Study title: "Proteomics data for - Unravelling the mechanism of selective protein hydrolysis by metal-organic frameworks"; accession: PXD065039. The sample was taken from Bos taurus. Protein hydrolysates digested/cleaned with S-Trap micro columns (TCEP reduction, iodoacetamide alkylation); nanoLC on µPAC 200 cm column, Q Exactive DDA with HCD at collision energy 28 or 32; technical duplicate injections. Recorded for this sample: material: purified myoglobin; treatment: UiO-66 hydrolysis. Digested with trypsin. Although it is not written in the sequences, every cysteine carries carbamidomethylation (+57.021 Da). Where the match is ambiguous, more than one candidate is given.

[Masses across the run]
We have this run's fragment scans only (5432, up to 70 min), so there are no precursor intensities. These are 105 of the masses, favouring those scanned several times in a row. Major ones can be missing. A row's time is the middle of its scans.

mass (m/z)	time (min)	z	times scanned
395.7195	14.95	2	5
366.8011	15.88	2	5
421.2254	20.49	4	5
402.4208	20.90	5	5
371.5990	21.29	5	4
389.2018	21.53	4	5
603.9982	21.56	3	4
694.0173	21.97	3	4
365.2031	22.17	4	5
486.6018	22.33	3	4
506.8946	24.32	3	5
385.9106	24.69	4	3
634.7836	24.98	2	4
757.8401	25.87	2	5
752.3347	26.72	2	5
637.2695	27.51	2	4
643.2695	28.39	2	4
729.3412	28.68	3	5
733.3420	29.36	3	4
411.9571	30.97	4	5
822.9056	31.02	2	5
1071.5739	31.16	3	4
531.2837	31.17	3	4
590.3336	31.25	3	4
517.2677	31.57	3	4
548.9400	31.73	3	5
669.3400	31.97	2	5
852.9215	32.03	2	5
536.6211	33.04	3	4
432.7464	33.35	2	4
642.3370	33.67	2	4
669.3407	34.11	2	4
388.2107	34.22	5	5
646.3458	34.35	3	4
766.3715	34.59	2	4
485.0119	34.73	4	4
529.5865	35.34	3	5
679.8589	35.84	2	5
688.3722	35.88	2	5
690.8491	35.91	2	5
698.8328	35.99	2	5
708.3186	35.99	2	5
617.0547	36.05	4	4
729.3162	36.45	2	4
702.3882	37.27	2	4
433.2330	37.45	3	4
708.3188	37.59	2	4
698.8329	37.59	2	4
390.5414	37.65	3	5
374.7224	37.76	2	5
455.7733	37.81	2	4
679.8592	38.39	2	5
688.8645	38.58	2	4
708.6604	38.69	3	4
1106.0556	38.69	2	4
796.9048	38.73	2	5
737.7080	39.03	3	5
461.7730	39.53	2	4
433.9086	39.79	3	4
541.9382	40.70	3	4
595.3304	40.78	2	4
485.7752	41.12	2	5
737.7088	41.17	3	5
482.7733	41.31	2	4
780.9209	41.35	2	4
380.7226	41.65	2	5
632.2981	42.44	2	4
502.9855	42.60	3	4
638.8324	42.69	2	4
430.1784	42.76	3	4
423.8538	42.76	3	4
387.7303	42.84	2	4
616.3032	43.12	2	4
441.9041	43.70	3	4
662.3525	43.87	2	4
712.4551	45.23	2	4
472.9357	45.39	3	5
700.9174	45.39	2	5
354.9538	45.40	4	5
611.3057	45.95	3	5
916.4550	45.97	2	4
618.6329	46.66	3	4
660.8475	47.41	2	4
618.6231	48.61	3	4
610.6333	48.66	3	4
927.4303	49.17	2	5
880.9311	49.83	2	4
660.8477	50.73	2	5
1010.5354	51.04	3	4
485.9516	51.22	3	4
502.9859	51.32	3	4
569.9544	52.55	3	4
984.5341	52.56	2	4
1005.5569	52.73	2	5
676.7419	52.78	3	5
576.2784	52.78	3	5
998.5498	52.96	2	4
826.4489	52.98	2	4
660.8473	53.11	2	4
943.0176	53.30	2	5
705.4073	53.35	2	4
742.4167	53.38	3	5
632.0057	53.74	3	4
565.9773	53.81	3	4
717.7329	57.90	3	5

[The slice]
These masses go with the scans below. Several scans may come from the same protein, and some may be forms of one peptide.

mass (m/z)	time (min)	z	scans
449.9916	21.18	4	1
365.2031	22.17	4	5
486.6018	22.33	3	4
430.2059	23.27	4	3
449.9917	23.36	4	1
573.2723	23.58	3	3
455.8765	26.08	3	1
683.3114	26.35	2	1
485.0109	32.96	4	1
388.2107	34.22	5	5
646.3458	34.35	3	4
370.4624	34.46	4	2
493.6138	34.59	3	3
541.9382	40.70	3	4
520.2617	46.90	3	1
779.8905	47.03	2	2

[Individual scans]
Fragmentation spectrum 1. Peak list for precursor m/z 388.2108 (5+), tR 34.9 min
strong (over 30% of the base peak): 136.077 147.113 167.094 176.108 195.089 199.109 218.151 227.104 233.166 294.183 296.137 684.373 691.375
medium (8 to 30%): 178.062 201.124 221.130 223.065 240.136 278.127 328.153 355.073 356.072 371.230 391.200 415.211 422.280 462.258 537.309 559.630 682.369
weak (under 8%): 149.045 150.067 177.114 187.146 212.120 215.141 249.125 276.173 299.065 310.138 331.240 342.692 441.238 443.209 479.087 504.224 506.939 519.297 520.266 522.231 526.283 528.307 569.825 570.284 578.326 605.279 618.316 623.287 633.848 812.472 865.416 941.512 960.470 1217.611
Sequences that fit:
1. LFTGHPETLEKFDKFK 0.99
Peak assignments: 147.113 is y1; 296.137 is internal-TGH; 691.375 is y11^2; 233.166 is a2; 294.183 is y2; 684.373 is y5; 371.230 is internal-LEK; 537.309 is y4; 278.127 is internal-TGH-18; 422.280 is y3; 328.153 is internal-PET; 391.200 is internal-KFD; 559.630 is y14^3; 682.369 is y11-18^2; 462.258 is y7-18^2; 812.472 is y6; 506.939 is y12^3; 941.512 is y7; 570.284 is internal-PETLE; 276.173 is y2-18; 342.692 is y5^2; 865.416 is b8-18; 441.238 is internal-PETL; 443.209 is internal-FTGH; 519.297 is y4-18; 578.326 is y9^2; 633.848 is y10-18^2

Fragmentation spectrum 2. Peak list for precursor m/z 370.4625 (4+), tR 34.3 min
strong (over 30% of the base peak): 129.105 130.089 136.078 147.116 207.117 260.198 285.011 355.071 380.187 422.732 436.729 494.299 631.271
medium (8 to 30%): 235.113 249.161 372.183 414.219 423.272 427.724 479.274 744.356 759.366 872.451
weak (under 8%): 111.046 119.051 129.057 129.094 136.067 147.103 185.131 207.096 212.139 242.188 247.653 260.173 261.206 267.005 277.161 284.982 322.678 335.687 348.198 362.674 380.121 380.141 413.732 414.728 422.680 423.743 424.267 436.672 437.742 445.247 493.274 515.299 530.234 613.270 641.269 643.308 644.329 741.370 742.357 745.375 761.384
Sequences that fit:
1. KTEREDLIAYLK 0.99
Peak assignments: 380.187 is b6^2; 494.299 is y4; 136.078 is immonium Y; 436.729 is b7^2; 147.116 is y1; 260.198 is y2; 130.089 is y1-17; 759.366 is b6; 872.451 is b7; 427.724 is b7-18^2; 242.188 is y2-18; 247.653 is y4^2; 212.139 is b2-18; 185.131 is internal-IA; 493.274 is b8^2; 515.299 is b4

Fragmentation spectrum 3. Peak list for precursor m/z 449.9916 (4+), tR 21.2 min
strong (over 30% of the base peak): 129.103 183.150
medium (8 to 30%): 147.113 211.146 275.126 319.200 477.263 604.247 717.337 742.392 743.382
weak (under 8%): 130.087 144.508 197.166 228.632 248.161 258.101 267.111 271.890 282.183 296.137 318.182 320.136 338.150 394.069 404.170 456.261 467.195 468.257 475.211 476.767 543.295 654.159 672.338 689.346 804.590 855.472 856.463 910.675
Sequences that fit:
1. HHEAELKPLAQSHATK 0.99
Peak assignments: 129.103 is y1-18; 275.126 is b2; 604.247 is b5; 717.337 is b6; 742.392 is y7; 147.113 is y1; 319.200 is y3; 130.087 is y1-17; 248.161 is y2; 476.767 is y9^2; 318.182 is y9^3; 282.183 is internal-PLA; 543.295 is y5; 855.472 is y8; 456.261 is y4; 689.346 is a6; 467.195 is internal-HEAE; 475.211 is b4; 404.170 is b3; 468.257 is y9-17^2; 228.632 is y4^2; 320.136 is internal-HEA-18; 338.150 is internal-HEA; 296.137 is internal-SHA

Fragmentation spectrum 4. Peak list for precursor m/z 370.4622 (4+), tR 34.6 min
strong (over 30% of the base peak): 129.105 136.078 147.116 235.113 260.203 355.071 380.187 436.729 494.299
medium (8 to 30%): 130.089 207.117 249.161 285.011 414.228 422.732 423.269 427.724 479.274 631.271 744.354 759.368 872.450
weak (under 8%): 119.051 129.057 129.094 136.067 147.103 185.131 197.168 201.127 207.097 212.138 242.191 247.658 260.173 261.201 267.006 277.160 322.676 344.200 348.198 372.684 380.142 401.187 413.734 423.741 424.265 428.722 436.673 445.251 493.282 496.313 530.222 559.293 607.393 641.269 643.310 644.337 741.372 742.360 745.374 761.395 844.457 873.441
The same precursor as scan 2 and at about the same time. Recurring here: scan 2's b6, b6^2, b7, b7^2, y1 and y4.
Sequences that fit:
1. KTEREDLIAYLK 0.90
Peak assignments: 380.187 is b6^2; 147.116 is y1; 136.078 is immonium Y; 436.729 is b7^2; 494.299 is y4; 130.089 is y1-17; 759.368 is b6; 872.450 is b7; 427.724 is b7-18^2; 530.222 is internal-ERED; 644.337 is b5; 212.138 is b2-18; 844.457 is a7; 185.131 is internal-IA; 322.676 is b5^2

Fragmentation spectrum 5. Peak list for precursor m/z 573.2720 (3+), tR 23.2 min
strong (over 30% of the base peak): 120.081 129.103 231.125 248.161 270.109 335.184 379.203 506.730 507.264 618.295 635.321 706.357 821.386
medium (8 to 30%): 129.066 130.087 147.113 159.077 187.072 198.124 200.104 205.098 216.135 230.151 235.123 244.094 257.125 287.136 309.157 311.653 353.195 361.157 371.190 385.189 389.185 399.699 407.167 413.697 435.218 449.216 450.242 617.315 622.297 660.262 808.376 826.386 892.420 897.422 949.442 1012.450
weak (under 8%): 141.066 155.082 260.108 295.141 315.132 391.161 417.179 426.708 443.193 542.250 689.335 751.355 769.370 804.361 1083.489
Sequences that fit:
1. SKHPGDFGADAQGAMTK 0.99
Peak assignments: 507.264 is b5; 120.081 is immonium F; 821.386 is y8; 248.161 is y2; 706.357 is y7; 129.103 is y1-18; 618.295 is y6-17; 635.321 is y6; 506.730 is b10^2; 379.203 is y3; 335.184 is b3-18; 270.109 is internal-PGD; 187.072 is internal-AD; 216.135 is b2; 159.077 is internal-AD-28; 147.113 is y1; 353.195 is b3; 826.386 is b8; 622.297 is b6; 949.442 is y10; 897.422 is b9; 130.087 is y1-17; 449.216 is b9^2; 129.066 is internal-GA; 450.242 is b4; 1012.450 is b10; 413.697 is b8^2; 205.098 is internal-FG; 617.315 is y6-18; 198.124 is b2-18; 257.125 is internal-AQG; 230.151 is y2-18; 309.157 is y6-18^2; 892.420 is y9; 407.167 is internal-HPGD; 244.094 is internal-GAD; 311.653 is b6^2; 200.104 is internal-AQ; 385.189 is b7^2; 361.157 is internal-GAMT; 808.376 is b8-18; 804.361 is y8-17; 417.179 is internal-PGDF; 769.370 is b7; 542.250 is b11^2; 751.355 is b7-18; 391.161 is internal-DFGA; 315.132 is internal-DAQ; 155.082 is internal-PG; 1083.489 is b11; 260.108 is internal-GAM; 689.335 is y7-17

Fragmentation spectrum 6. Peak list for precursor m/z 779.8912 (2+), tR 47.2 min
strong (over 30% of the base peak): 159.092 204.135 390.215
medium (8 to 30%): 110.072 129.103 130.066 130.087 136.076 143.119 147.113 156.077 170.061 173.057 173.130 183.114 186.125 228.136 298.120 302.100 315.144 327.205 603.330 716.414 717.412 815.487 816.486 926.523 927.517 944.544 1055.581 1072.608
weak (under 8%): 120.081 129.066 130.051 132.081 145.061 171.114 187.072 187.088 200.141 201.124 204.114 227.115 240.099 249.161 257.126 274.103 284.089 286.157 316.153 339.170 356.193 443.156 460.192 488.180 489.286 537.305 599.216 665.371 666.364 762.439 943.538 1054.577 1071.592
Sequences that fit:
1. DGEWQQVLNVWGK 0.99
Peak assignments: 159.092 is immonium W; 390.215 is y3; 204.135 is y2; 302.100 is b3; 129.103 is y1-18; 147.113 is y1; 173.057 is b2; 716.414 is y6; 315.144 is internal-WQ; 603.330 is y5; 186.125 is y2-18; 130.087 is y1-17; 815.487 is y7; 327.205 is internal-VLN; 926.523 is y8-17; 228.136 is internal-QV; 1054.577 is y9-17; 489.286 is y4; 257.126 is internal-QQ; 284.089 is b3-18; 488.180 is b4; 274.103 is a3; 187.072 is internal-GE; 145.061 is a2; 943.538 is y8; 599.216 is b5-17; 1071.592 is y9; 286.157 is internal-VW; 356.193 is internal-QQV; 200.141 is internal-QV-28

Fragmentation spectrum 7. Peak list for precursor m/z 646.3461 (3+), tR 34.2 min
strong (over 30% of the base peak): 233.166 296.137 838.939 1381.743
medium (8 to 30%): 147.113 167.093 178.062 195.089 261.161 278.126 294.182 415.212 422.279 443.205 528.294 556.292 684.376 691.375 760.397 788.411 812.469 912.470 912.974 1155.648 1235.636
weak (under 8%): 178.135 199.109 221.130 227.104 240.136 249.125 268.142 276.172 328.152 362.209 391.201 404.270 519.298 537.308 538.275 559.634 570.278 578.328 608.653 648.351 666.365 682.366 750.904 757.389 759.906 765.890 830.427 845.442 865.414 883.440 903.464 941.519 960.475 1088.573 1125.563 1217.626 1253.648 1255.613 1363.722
Same neutral mass as scan 1, in a different charge state. Recurring here: scan 1's y2, y3, y4, y5, y6, y7, y9^2 and y11^2.
Sequences that fit:
1. LFTGHPETLEKFDKFK 0.99
Peak assignments: 233.166 is a2; 296.137 is internal-TGH; 1381.743 is y11; 838.939 is y14^2; 261.161 is b2; 691.375 is y11^2; 294.182 is y2; 195.089 is internal-GH; 912.974 is y15^2 M+1; 147.113 is y1; 684.376 is y5; 422.279 is y3; 443.205 is internal-FTGH; 912.470 is y15^2; 812.469 is y6; 788.411 is y13^2; 556.292 is b5; 1235.636 is b11-18; 528.294 is a5; 167.093 is internal-GH-28; 1155.648 is y9; 278.126 is internal-TGH-18; 682.366 is y11-18^2; 1363.722 is y11-18; 570.278 is internal-PETLE; 830.427 is y14-17^2; 941.519 is y7; 759.906 is y12^2; 227.104 is internal-PE; 538.275 is b5-18; 276.172 is y2-18; 249.125 is internal-FT; 391.201 is internal-KFD; 537.308 is y4; 519.298 is y4-18; 1253.648 is b11; 608.653 is y15^3; 903.464 is y15-18^2; 221.130 is internal-FT-28; 750.904 is y12-18^2; 578.328 is y9^2; 328.152 is internal-PET; 199.109 is internal-PE-28; 666.365 is y5-18; 404.270 is y3-18; 362.209 is b3; 883.440 is b8; 1125.563 is b10

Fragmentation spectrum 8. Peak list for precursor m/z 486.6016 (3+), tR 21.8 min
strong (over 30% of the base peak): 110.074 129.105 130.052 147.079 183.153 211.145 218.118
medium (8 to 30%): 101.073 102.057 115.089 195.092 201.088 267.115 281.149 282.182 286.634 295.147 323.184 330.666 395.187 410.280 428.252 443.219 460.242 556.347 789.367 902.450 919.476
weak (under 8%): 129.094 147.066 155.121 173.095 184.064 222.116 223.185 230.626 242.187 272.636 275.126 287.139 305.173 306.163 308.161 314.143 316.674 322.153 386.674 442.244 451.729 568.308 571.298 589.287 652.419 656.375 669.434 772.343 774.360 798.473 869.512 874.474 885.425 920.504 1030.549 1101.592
Sequences that fit:
1. KGHHEAELKPLAQ 0.99
Peak assignments: 147.079 is y1; 130.052 is y1-17; 110.074 is immonium H; 211.145 is internal-PL; 428.252 is y4; 201.088 is y2-17; 282.182 is internal-PLA; 286.634 is b5-17^2; 902.450 is b8; 295.147 is b5^2; 323.184 is b3; 460.242 is b4; 410.280 is internal-KPLA; 395.187 is b7^2; 556.347 is y5; 443.219 is b4-17; 330.666 is b6^2; 789.367 is b7; 322.153 is b6-17^2; 386.674 is b7-17^2; 885.425 is b8-17; 451.729 is b8^2; 772.343 is b7-17; 669.434 is y6; 230.626 is b4^2; 242.187 is internal-LK; 869.512 is y8; 568.308 is y10^2; 275.126 is internal-HH; 589.287 is b5; 305.173 is b3-18; 798.473 is y7; 1030.549 is b9

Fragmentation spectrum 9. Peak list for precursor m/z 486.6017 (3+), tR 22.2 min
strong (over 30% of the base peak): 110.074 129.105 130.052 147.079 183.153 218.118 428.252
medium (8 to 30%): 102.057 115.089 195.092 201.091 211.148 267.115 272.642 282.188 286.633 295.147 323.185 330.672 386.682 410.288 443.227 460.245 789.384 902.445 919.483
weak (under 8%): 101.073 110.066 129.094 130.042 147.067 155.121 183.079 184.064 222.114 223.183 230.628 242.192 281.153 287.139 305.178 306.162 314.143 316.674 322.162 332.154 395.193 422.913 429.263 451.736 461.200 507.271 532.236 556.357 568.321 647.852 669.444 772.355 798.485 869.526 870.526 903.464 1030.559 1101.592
The same precursor as scan 8 and at about the same time. Recurring here: that scan's b9, y1, y4, y5, y6, y7, y8 and y10^2.
Sequences that fit:
1. KGHHEAELKPLAQ 0.99
Peak assignments: 147.079 is y1; 130.052 is y1-17; 110.074 is immonium H; 183.153 is internal-PL-28; 428.252 is y4; 218.118 is y2; 211.148 is internal-PL; 282.188 is internal-PLA; 201.091 is y2-17; 286.633 is b5-17^2; 102.057 is immonium E; 902.445 is b8; 323.185 is b3; 295.147 is b5^2; 195.092 is internal-GH; 460.245 is b4; 443.227 is b4-17; 330.672 is b6^2; 267.115 is internal-HE; 386.682 is b7-17^2; 789.384 is b7; 332.154 is internal-GHH; 772.355 is b7-17; 322.162 is b6-17^2; 242.192 is internal-LK; 461.200 is internal-GHHE; 101.073 is immonium Q; 556.357 is y5; 395.193 is b7^2; 451.736 is b8^2; 1030.559 is b9; 306.162 is b3-17; 230.628 is b4^2; 222.114 is b4-17^2; 305.178 is b3-18; 647.852 is b12-17^2; 568.321 is y10^2; 870.526 is y8 M+1; 669.444 is y6; 798.485 is y7; 869.526 is y8; 507.271 is b9-17^2

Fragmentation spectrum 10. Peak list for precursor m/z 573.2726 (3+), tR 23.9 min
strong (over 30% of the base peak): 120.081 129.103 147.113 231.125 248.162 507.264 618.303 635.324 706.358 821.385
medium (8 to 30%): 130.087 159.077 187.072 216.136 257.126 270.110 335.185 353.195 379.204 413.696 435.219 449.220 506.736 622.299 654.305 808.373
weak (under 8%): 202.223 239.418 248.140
Same precursor as scan 5. The peaks in common include that scan's b9^2, b10^2, y1, y2, y3, y6, y7 and y8.
Sequences that fit:
1. SKHPGDFGADAQGAMTK 0.99
Peak assignments: 507.264 is b5; 129.103 is y1-18; 120.081 is immonium F; 248.162 is y2; 635.324 is y6; 706.358 is y7; 618.303 is y6-17; 821.385 is y8; 147.113 is y1; 622.299 is b6; 335.185 is b3-18; 130.087 is y1-17; 270.110 is internal-PGD; 216.136 is b2; 353.195 is b3; 187.072 is internal-AD; 379.204 is y3; 159.077 is internal-AD-28; 257.126 is internal-AQG; 449.220 is b9^2; 808.373 is b8-18; 506.736 is b10^2; 413.696 is b8^2

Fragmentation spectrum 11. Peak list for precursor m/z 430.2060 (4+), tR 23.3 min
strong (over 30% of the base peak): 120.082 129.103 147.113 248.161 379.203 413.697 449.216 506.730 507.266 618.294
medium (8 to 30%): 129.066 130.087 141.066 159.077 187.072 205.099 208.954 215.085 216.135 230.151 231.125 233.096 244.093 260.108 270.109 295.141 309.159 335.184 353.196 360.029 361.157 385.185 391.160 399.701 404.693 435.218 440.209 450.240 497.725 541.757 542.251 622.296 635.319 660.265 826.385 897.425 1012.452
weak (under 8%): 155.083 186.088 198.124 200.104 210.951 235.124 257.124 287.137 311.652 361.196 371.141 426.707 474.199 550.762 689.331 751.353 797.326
Same neutral mass as scan 5, in a different charge state and at about the same time. The peaks in common include scan 5's b9^2, b10, b10^2, b11^2, y1, y2, y3 and y6.
Sequences that fit:
1. SKHPGDFGADAQGAMTK 0.99
Peak assignments: 507.266 is b5; 506.730 is b10^2; 248.161 is y2; 129.103 is y1-18; 618.294 is y6-17; 449.216 is b9^2; 120.082 is immonium F; 379.203 is y3; 147.113 is y1; 413.697 is b8^2; 129.066 is internal-GA; 335.184 is b3-18; 216.135 is b2; 159.077 is internal-AD-28; 130.087 is y1-17; 230.151 is y2-18; 353.196 is b3; 187.072 is internal-AD; 270.109 is internal-PGD; 622.296 is b6; 635.319 is y6; 233.096 is internal-MT; 542.251 is b11^2; 205.099 is internal-FG; 826.385 is b8; 361.157 is internal-GAMT; 244.093 is internal-GAD; 391.160 is internal-DFGA; 1012.452 is b10; 309.159 is y6-18^2; 215.085 is internal-MT-18; 404.693 is b8-18^2; 260.108 is internal-GAM; 385.185 is b7^2; 497.725 is b10-18^2; 897.425 is b9; 440.209 is b9-18^2; 200.104 is internal-AQ; 155.083 is internal-PG; 257.124 is b7^3; 198.124 is b2-18; 751.353 is b7-18; 474.199 is internal-PGDFG; 186.088 is internal-QG; 311.652 is b6^2; 689.331 is y7-17; 361.196 is y3-18

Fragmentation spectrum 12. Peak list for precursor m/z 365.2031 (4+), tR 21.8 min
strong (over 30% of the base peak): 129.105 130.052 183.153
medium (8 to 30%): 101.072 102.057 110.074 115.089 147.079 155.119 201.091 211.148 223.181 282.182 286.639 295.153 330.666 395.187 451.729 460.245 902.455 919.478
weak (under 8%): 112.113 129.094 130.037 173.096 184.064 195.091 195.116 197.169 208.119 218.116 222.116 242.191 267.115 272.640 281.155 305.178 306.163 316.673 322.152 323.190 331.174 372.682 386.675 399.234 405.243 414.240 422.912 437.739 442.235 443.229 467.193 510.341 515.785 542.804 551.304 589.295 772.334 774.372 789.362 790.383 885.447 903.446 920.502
Same neutral mass as scan 9, in a different charge state and at about the same time. The peaks in common include scan 9's b4, b5^2, b6^2, b7^2, b8, b8^2, y1 and y2.
Sequences that fit:
1. KGHHEAELKPLAQ 0.99
Peak assignments: 130.052 is y1-17; 147.079 is y1; 110.074 is immonium H; 102.057 is immonium E; 101.072 is immonium Q; 282.182 is internal-PLA; 395.187 is b7^2; 286.639 is b5-17^2; 201.091 is y2-17; 902.455 is b8; 451.729 is b8^2; 460.245 is b4; 330.666 is b6^2; 295.153 is b5^2; 789.362 is b7; 323.190 is b3; 386.675 is b7-17^2; 322.152 is b6-17^2; 772.334 is b7-17; 222.116 is b4-17^2; 414.240 is b11^3; 306.163 is b3-17; 305.178 is b3-18; 515.785 is b9^2; 589.295 is b5; 442.235 is b4-18; 467.193 is internal-HEAE; 218.116 is y2

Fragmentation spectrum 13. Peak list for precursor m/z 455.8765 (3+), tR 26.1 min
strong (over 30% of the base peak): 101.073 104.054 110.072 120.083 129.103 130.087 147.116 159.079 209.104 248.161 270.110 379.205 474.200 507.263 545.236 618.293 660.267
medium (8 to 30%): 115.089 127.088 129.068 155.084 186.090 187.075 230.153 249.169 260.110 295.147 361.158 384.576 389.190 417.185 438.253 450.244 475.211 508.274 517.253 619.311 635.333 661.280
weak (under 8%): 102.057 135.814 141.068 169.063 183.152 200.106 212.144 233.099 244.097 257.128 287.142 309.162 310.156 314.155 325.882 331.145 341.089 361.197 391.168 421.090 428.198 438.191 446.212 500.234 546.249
Relative to scan 5, this peptide measures about 352.19 Da lighter. Shared peaks include scan 5's y1, y2, y3 and y6. Shifted by that mass: scan 5's b6 to 270.110 (b3 here), b7 to 417.185 (b4 here), b8 to 474.200 (b5 here), b9 to 545.236 (b6 here), b10 to 660.267 (b7 here).
Sequences that fit:
1. PGDFGADAQGAMTK 0.99
Peak assignments: 270.110 is b3; 507.263 is y5; 248.161 is y2; 120.083 is immonium F; 129.103 is y1-18; 660.267 is b7; 101.073 is immonium Q; 147.116 is y1; 474.200 is b5; 618.293 is y6-17; 104.054 is immonium M; 379.205 is y3; 545.236 is b6; 130.087 is y1-17; 635.333 is y6; 129.068 is internal-GA; 417.185 is b4; 155.084 is b2; 230.153 is y2-18; 127.088 is a2; 361.158 is internal-GAMT; 186.090 is internal-QG; 450.244 is y4; 260.110 is internal-GAM; 309.162 is y6-18^2; 257.128 is internal-AQG; 361.197 is y3-18; 233.099 is internal-MT; 200.106 is internal-AQ

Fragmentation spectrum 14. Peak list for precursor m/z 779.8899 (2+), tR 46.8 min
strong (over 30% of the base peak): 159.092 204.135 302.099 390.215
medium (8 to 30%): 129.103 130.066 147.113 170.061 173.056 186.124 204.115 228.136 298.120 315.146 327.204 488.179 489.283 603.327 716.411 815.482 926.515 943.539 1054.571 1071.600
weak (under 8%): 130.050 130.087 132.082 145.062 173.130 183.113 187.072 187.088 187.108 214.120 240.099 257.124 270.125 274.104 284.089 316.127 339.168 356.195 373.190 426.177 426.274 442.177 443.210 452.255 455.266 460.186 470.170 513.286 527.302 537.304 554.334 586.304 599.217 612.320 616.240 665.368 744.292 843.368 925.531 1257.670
Same precursor as scan 6 and at about the same time. Shared peaks include scan 6's y2, y3, y4, y5, y6, y7, y8 and y9.
Sequences that fit:
1. DGEWQQVLNVWGK 0.99
Peak assignments: 159.092 is immonium W; 390.215 is y3; 204.135 is y2; 302.099 is b3; 716.411 is y6; 943.539 is y8; 603.327 is y5; 815.482 is y7; 315.146 is internal-WQ; 173.056 is b2; 129.103 is y1-18; 489.283 is y4; 1054.571 is y9-17; 147.113 is y1; 488.179 is b4; 327.204 is internal-VLN; 926.515 is y8-17; 186.124 is y2-18; 1071.600 is y9; 228.136 is internal-QV; 284.089 is b3-18; 616.240 is b5; 257.124 is internal-QQ; 187.072 is internal-GE; 130.087 is y1-17; 274.104 is a3; 145.062 is a2; 1257.670 is y10; 373.190 is y3-17; 843.368 is b7; 470.170 is b4-18; 744.292 is b6; 187.108 is y2-17; 426.274 is internal-VLNV; 460.186 is a4; 455.266 is internal-QVLN; 586.304 is y5-17; 599.217 is b5-17; 513.286 is internal-LNVW; 356.195 is internal-QQV; 214.120 is internal-NV

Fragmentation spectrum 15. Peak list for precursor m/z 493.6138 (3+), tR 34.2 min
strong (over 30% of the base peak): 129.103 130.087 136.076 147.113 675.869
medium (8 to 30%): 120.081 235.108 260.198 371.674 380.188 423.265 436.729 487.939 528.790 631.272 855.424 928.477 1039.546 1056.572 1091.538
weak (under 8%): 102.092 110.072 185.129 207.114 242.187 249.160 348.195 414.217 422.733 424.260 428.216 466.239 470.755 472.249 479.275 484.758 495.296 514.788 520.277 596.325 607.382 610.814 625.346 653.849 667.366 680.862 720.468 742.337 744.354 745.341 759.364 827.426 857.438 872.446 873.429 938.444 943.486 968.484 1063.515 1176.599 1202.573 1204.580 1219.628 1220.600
Same neutral mass as scan 4, in a different charge state and at about the same time. Recurring here: that scan's b6, b6^2, b7, b7^2 and y1.
Sequences that fit:
1. KTEREDLIAYLK 0.98
Peak assignments: 136.076 is immonium Y; 129.103 is y1-18; 147.113 is y1; 130.087 is y1-17; 675.869 is y11^2; 260.198 is y2; 371.674 is b6-17^2; 1056.572 is b9; 528.790 is b9^2; 1039.546 is b9-17; 855.424 is b7-17; 423.265 is y3; 380.188 is b6^2; 487.939 is parent-17^3; 436.729 is b7^2; 235.108 is internal-AY; 207.114 is internal-AY-28; 428.216 is b7-17^2; 625.346 is y10^2; 484.758 is b8-17^2; 242.187 is y2-18; 520.277 is b9-17^2; 742.337 is b6-17; 872.446 is b7; 185.129 is internal-IA; 1219.628 is b10; 607.382 is y5; 720.468 is y6; 759.364 is b6; 348.195 is internal-IAY

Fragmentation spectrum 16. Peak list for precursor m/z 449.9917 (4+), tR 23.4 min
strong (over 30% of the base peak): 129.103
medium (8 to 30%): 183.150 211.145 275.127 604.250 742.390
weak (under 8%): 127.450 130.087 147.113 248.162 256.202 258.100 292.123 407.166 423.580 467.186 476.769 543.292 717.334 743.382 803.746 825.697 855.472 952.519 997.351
Same precursor as scan 3, but 2 min later. Shared peaks include scan 3's b5, b6, y1, y2, y5, y7, y8 and y9^2.
Sequences that fit:
1. HHEAELKPLAQSHATK 0.99
Peak assignments: 129.103 is y1-18; 275.127 is b2; 604.250 is b5; 742.390 is y7; 248.162 is y2; 717.334 is b6; 476.769 is y9^2; 147.113 is y1; 855.472 is y8; 543.292 is y5; 130.087 is y1-17; 952.519 is y9

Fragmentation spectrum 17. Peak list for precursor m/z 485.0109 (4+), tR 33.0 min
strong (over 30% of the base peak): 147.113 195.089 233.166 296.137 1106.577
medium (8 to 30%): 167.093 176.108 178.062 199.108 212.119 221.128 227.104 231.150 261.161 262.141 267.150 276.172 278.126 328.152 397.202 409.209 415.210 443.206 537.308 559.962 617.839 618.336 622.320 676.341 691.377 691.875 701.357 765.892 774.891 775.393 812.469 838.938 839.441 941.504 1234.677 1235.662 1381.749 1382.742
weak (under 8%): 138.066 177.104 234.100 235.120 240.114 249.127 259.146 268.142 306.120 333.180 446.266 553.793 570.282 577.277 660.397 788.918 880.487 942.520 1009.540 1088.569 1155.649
Same neutral mass as scan 7, in a different charge state. The peaks in common include that scan's y1, y4, y6, y7, y9, y11, y11^2 and y14^2.
Sequences that fit:
1. LFTGHPETLEKFDKFK 0.90
Peak assignments: 233.166 is a2; 296.137 is internal-TGH; 147.113 is y1; 691.875 is y11^2 M+1; 691.377 is y11^2; 276.172 is y2-18; 443.206 is internal-FTGH; 278.126 is internal-TGH-18; 1235.662 is b11-18; 618.336 is b11-18^2; 261.161 is b2; 328.152 is internal-PET; 1382.742 is y11 M+1; 1381.749 is y11; 839.441 is y14^2 M+1; 812.469 is y6; 941.504 is y7; 537.308 is y4; 838.938 is y14^2; 1155.649 is y9; 570.282 is internal-PETLE

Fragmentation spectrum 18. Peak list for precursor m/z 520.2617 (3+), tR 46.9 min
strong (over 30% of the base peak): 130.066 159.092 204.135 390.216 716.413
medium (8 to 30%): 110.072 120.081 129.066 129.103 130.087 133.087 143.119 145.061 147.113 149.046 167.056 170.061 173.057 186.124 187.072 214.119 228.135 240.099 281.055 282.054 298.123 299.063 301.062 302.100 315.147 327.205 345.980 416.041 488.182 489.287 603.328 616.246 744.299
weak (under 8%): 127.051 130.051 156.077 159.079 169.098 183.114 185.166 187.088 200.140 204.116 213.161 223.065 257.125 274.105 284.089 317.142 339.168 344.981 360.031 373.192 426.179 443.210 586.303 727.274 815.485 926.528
The same neutral mass as scan 14, in a different charge state and at about the same time. Recurring here: scan 14's b6, y1, y2, y3, y4, y5, y6 and y7.
Sequences that fit:
1. DGEWQQVLNVWGK 0.99
Peak assignments: 159.092 is immonium W; 390.216 is y3; 204.135 is y2; 716.413 is y6; 228.135 is internal-QV; 173.057 is b2; 129.103 is y1-18; 603.328 is y5; 186.124 is y2-18; 302.100 is b3; 327.205 is internal-VLN; 147.113 is y1; 489.287 is y4; 214.119 is internal-NV; 145.061 is a2; 315.147 is internal-WQ; 130.087 is y1-17; 187.072 is internal-GE; 744.299 is b6; 488.182 is b4; 815.485 is y7; 185.166 is internal-VL-28; 284.089 is b3-18; 257.125 is internal-QQ; 159.079 is internal-GE-28; 727.274 is b6-17; 274.105 is a3; 200.140 is internal-QV-28; 586.303 is y5-17; 373.192 is y3-17; 213.161 is internal-VL

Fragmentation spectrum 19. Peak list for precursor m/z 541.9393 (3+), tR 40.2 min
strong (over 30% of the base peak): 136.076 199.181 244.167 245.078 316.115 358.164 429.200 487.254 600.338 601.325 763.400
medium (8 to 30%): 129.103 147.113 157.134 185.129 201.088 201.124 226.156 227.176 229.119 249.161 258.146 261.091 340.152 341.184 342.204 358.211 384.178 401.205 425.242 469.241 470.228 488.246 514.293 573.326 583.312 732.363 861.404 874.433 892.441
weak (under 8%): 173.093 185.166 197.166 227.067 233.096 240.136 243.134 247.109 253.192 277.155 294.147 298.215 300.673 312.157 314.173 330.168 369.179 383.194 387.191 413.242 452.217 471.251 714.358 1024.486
Sequences that fit:
1. KEETLMEYLENPK 0.99
Peak assignments: 136.076 is immonium Y; 244.167 is y2; 601.325 is b5; 600.338 is y5; 487.254 is y4; 763.400 is y6; 358.211 is y3; 583.312 is b5-18; 892.441 is y7; 129.103 is y1-18; 732.363 is b6; 861.404 is b7; 249.161 is internal-YL-28; 470.228 is b4-18; 147.113 is y1; 341.184 is y3-17; 469.241 is y4-18; 226.156 is y2-18; 261.091 is internal-ME; 573.326 is a5; 258.146 is b2; 874.433 is y7-18; 277.155 is internal-YL; 243.134 is internal-LE; 387.191 is b3; 300.673 is y5^2; 714.358 is b6-18; 240.136 is b2-18; 369.179 is b3-18; 233.096 is internal-ME-28

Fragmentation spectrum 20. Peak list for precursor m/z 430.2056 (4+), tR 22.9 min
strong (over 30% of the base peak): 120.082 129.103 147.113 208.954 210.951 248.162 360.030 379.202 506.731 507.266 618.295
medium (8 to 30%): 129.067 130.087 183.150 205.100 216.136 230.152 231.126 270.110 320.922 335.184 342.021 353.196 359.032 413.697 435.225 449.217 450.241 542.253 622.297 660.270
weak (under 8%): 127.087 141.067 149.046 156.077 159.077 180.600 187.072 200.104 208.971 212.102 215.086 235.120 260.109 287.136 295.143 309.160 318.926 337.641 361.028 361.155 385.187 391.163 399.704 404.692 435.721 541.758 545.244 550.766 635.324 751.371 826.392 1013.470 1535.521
Same neutral mass as scan 5, at another charge and at about the same time. Recurring here: that scan's b8^2, b9^2, b10^2, b11^2, y1, y2, y3 and y6.
Sequences that fit:
1. SKHPGDFGADAQGAMTK 0.99
Peak assignments: 129.103 is y1-18; 507.266 is b5; 248.162 is y2; 506.731 is b10^2; 120.082 is immonium F; 618.295 is y6-17; 379.202 is y3; 147.113 is y1; 413.697 is b8^2; 449.217 is b9^2; 130.087 is y1-17; 129.067 is internal-GA; 335.184 is b3-18; 230.152 is y2-18; 216.136 is b2; 205.100 is internal-FG; 353.196 is b3; 622.297 is b6; 270.110 is internal-PGD; 542.253 is b11^2; 159.077 is internal-AD-28; 635.324 is y6; 187.072 is internal-AD; 391.163 is internal-DFGA; 826.392 is b8; 361.155 is internal-GAMT; 260.109 is internal-GAM; 309.160 is y6-18^2; 235.120 is internal-HP; 385.187 is b7^2; 200.104 is internal-AQ; 404.692 is b8-18^2

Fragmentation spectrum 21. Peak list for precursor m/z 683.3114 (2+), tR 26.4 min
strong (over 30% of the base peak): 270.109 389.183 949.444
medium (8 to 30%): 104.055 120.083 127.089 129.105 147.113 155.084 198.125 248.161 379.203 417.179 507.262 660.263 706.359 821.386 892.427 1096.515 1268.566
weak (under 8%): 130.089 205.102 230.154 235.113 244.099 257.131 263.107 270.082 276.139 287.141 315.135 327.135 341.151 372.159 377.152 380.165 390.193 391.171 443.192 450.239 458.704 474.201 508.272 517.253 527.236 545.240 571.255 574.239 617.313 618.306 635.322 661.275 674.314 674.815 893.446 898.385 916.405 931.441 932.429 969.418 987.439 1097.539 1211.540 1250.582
The same neutral mass as scan 13, in a different charge state and at about the same time. Shared peaks include scan 13's b6, b7, y1, y2, y3, y4, y5 and y6.
Sequences that fit:
1. PGDFGADAQGAMTK 0.99
Peak assignments: 270.109 is b3; 949.444 is y10; 389.183 is a4; 155.084 is b2; 248.161 is y2; 507.262 is y5; 821.386 is y8; 1268.566 is y13; 706.359 is y7; 147.113 is y1; 1096.515 is y11; 129.105 is y1-18; 120.083 is immonium F; 127.089 is a2; 379.203 is y3; 892.427 is y9; 660.263 is b7; 417.179 is b4; 104.055 is immonium M; 1211.540 is y12; 635.322 is y6; 474.201 is b5; 130.089 is y1-17; 545.240 is b6; 450.239 is y4; 230.154 is y2-18; 969.418 is b11-18; 931.441 is y10-18; 617.313 is y6-18

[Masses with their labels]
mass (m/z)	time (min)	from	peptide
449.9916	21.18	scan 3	HHEAELKPLAQSHATK
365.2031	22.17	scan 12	KGHHEAELKPLAQ
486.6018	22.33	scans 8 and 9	KGHHEAELKPLAQ
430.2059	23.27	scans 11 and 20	SKHPGDFGADAQGAMTK
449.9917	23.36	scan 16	HHEAELKPLAQSHATK
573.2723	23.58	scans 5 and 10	SKHPGDFGADAQGAMTK
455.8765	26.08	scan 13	PGDFGADAQGAMTK
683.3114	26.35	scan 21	PGDFGADAQGAMTK
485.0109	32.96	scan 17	LFTGHPETLEKFDKFK
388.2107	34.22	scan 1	LFTGHPETLEKFDKFK
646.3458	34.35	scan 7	LFTGHPETLEKFDKFK
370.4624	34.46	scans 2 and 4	KTEREDLIAYLK
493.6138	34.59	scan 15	KTEREDLIAYLK
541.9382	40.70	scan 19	KEETLMEYLENPK
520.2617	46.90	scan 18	DGEWQQVLNVWGK
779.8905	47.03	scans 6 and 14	DGEWQQVLNVWGK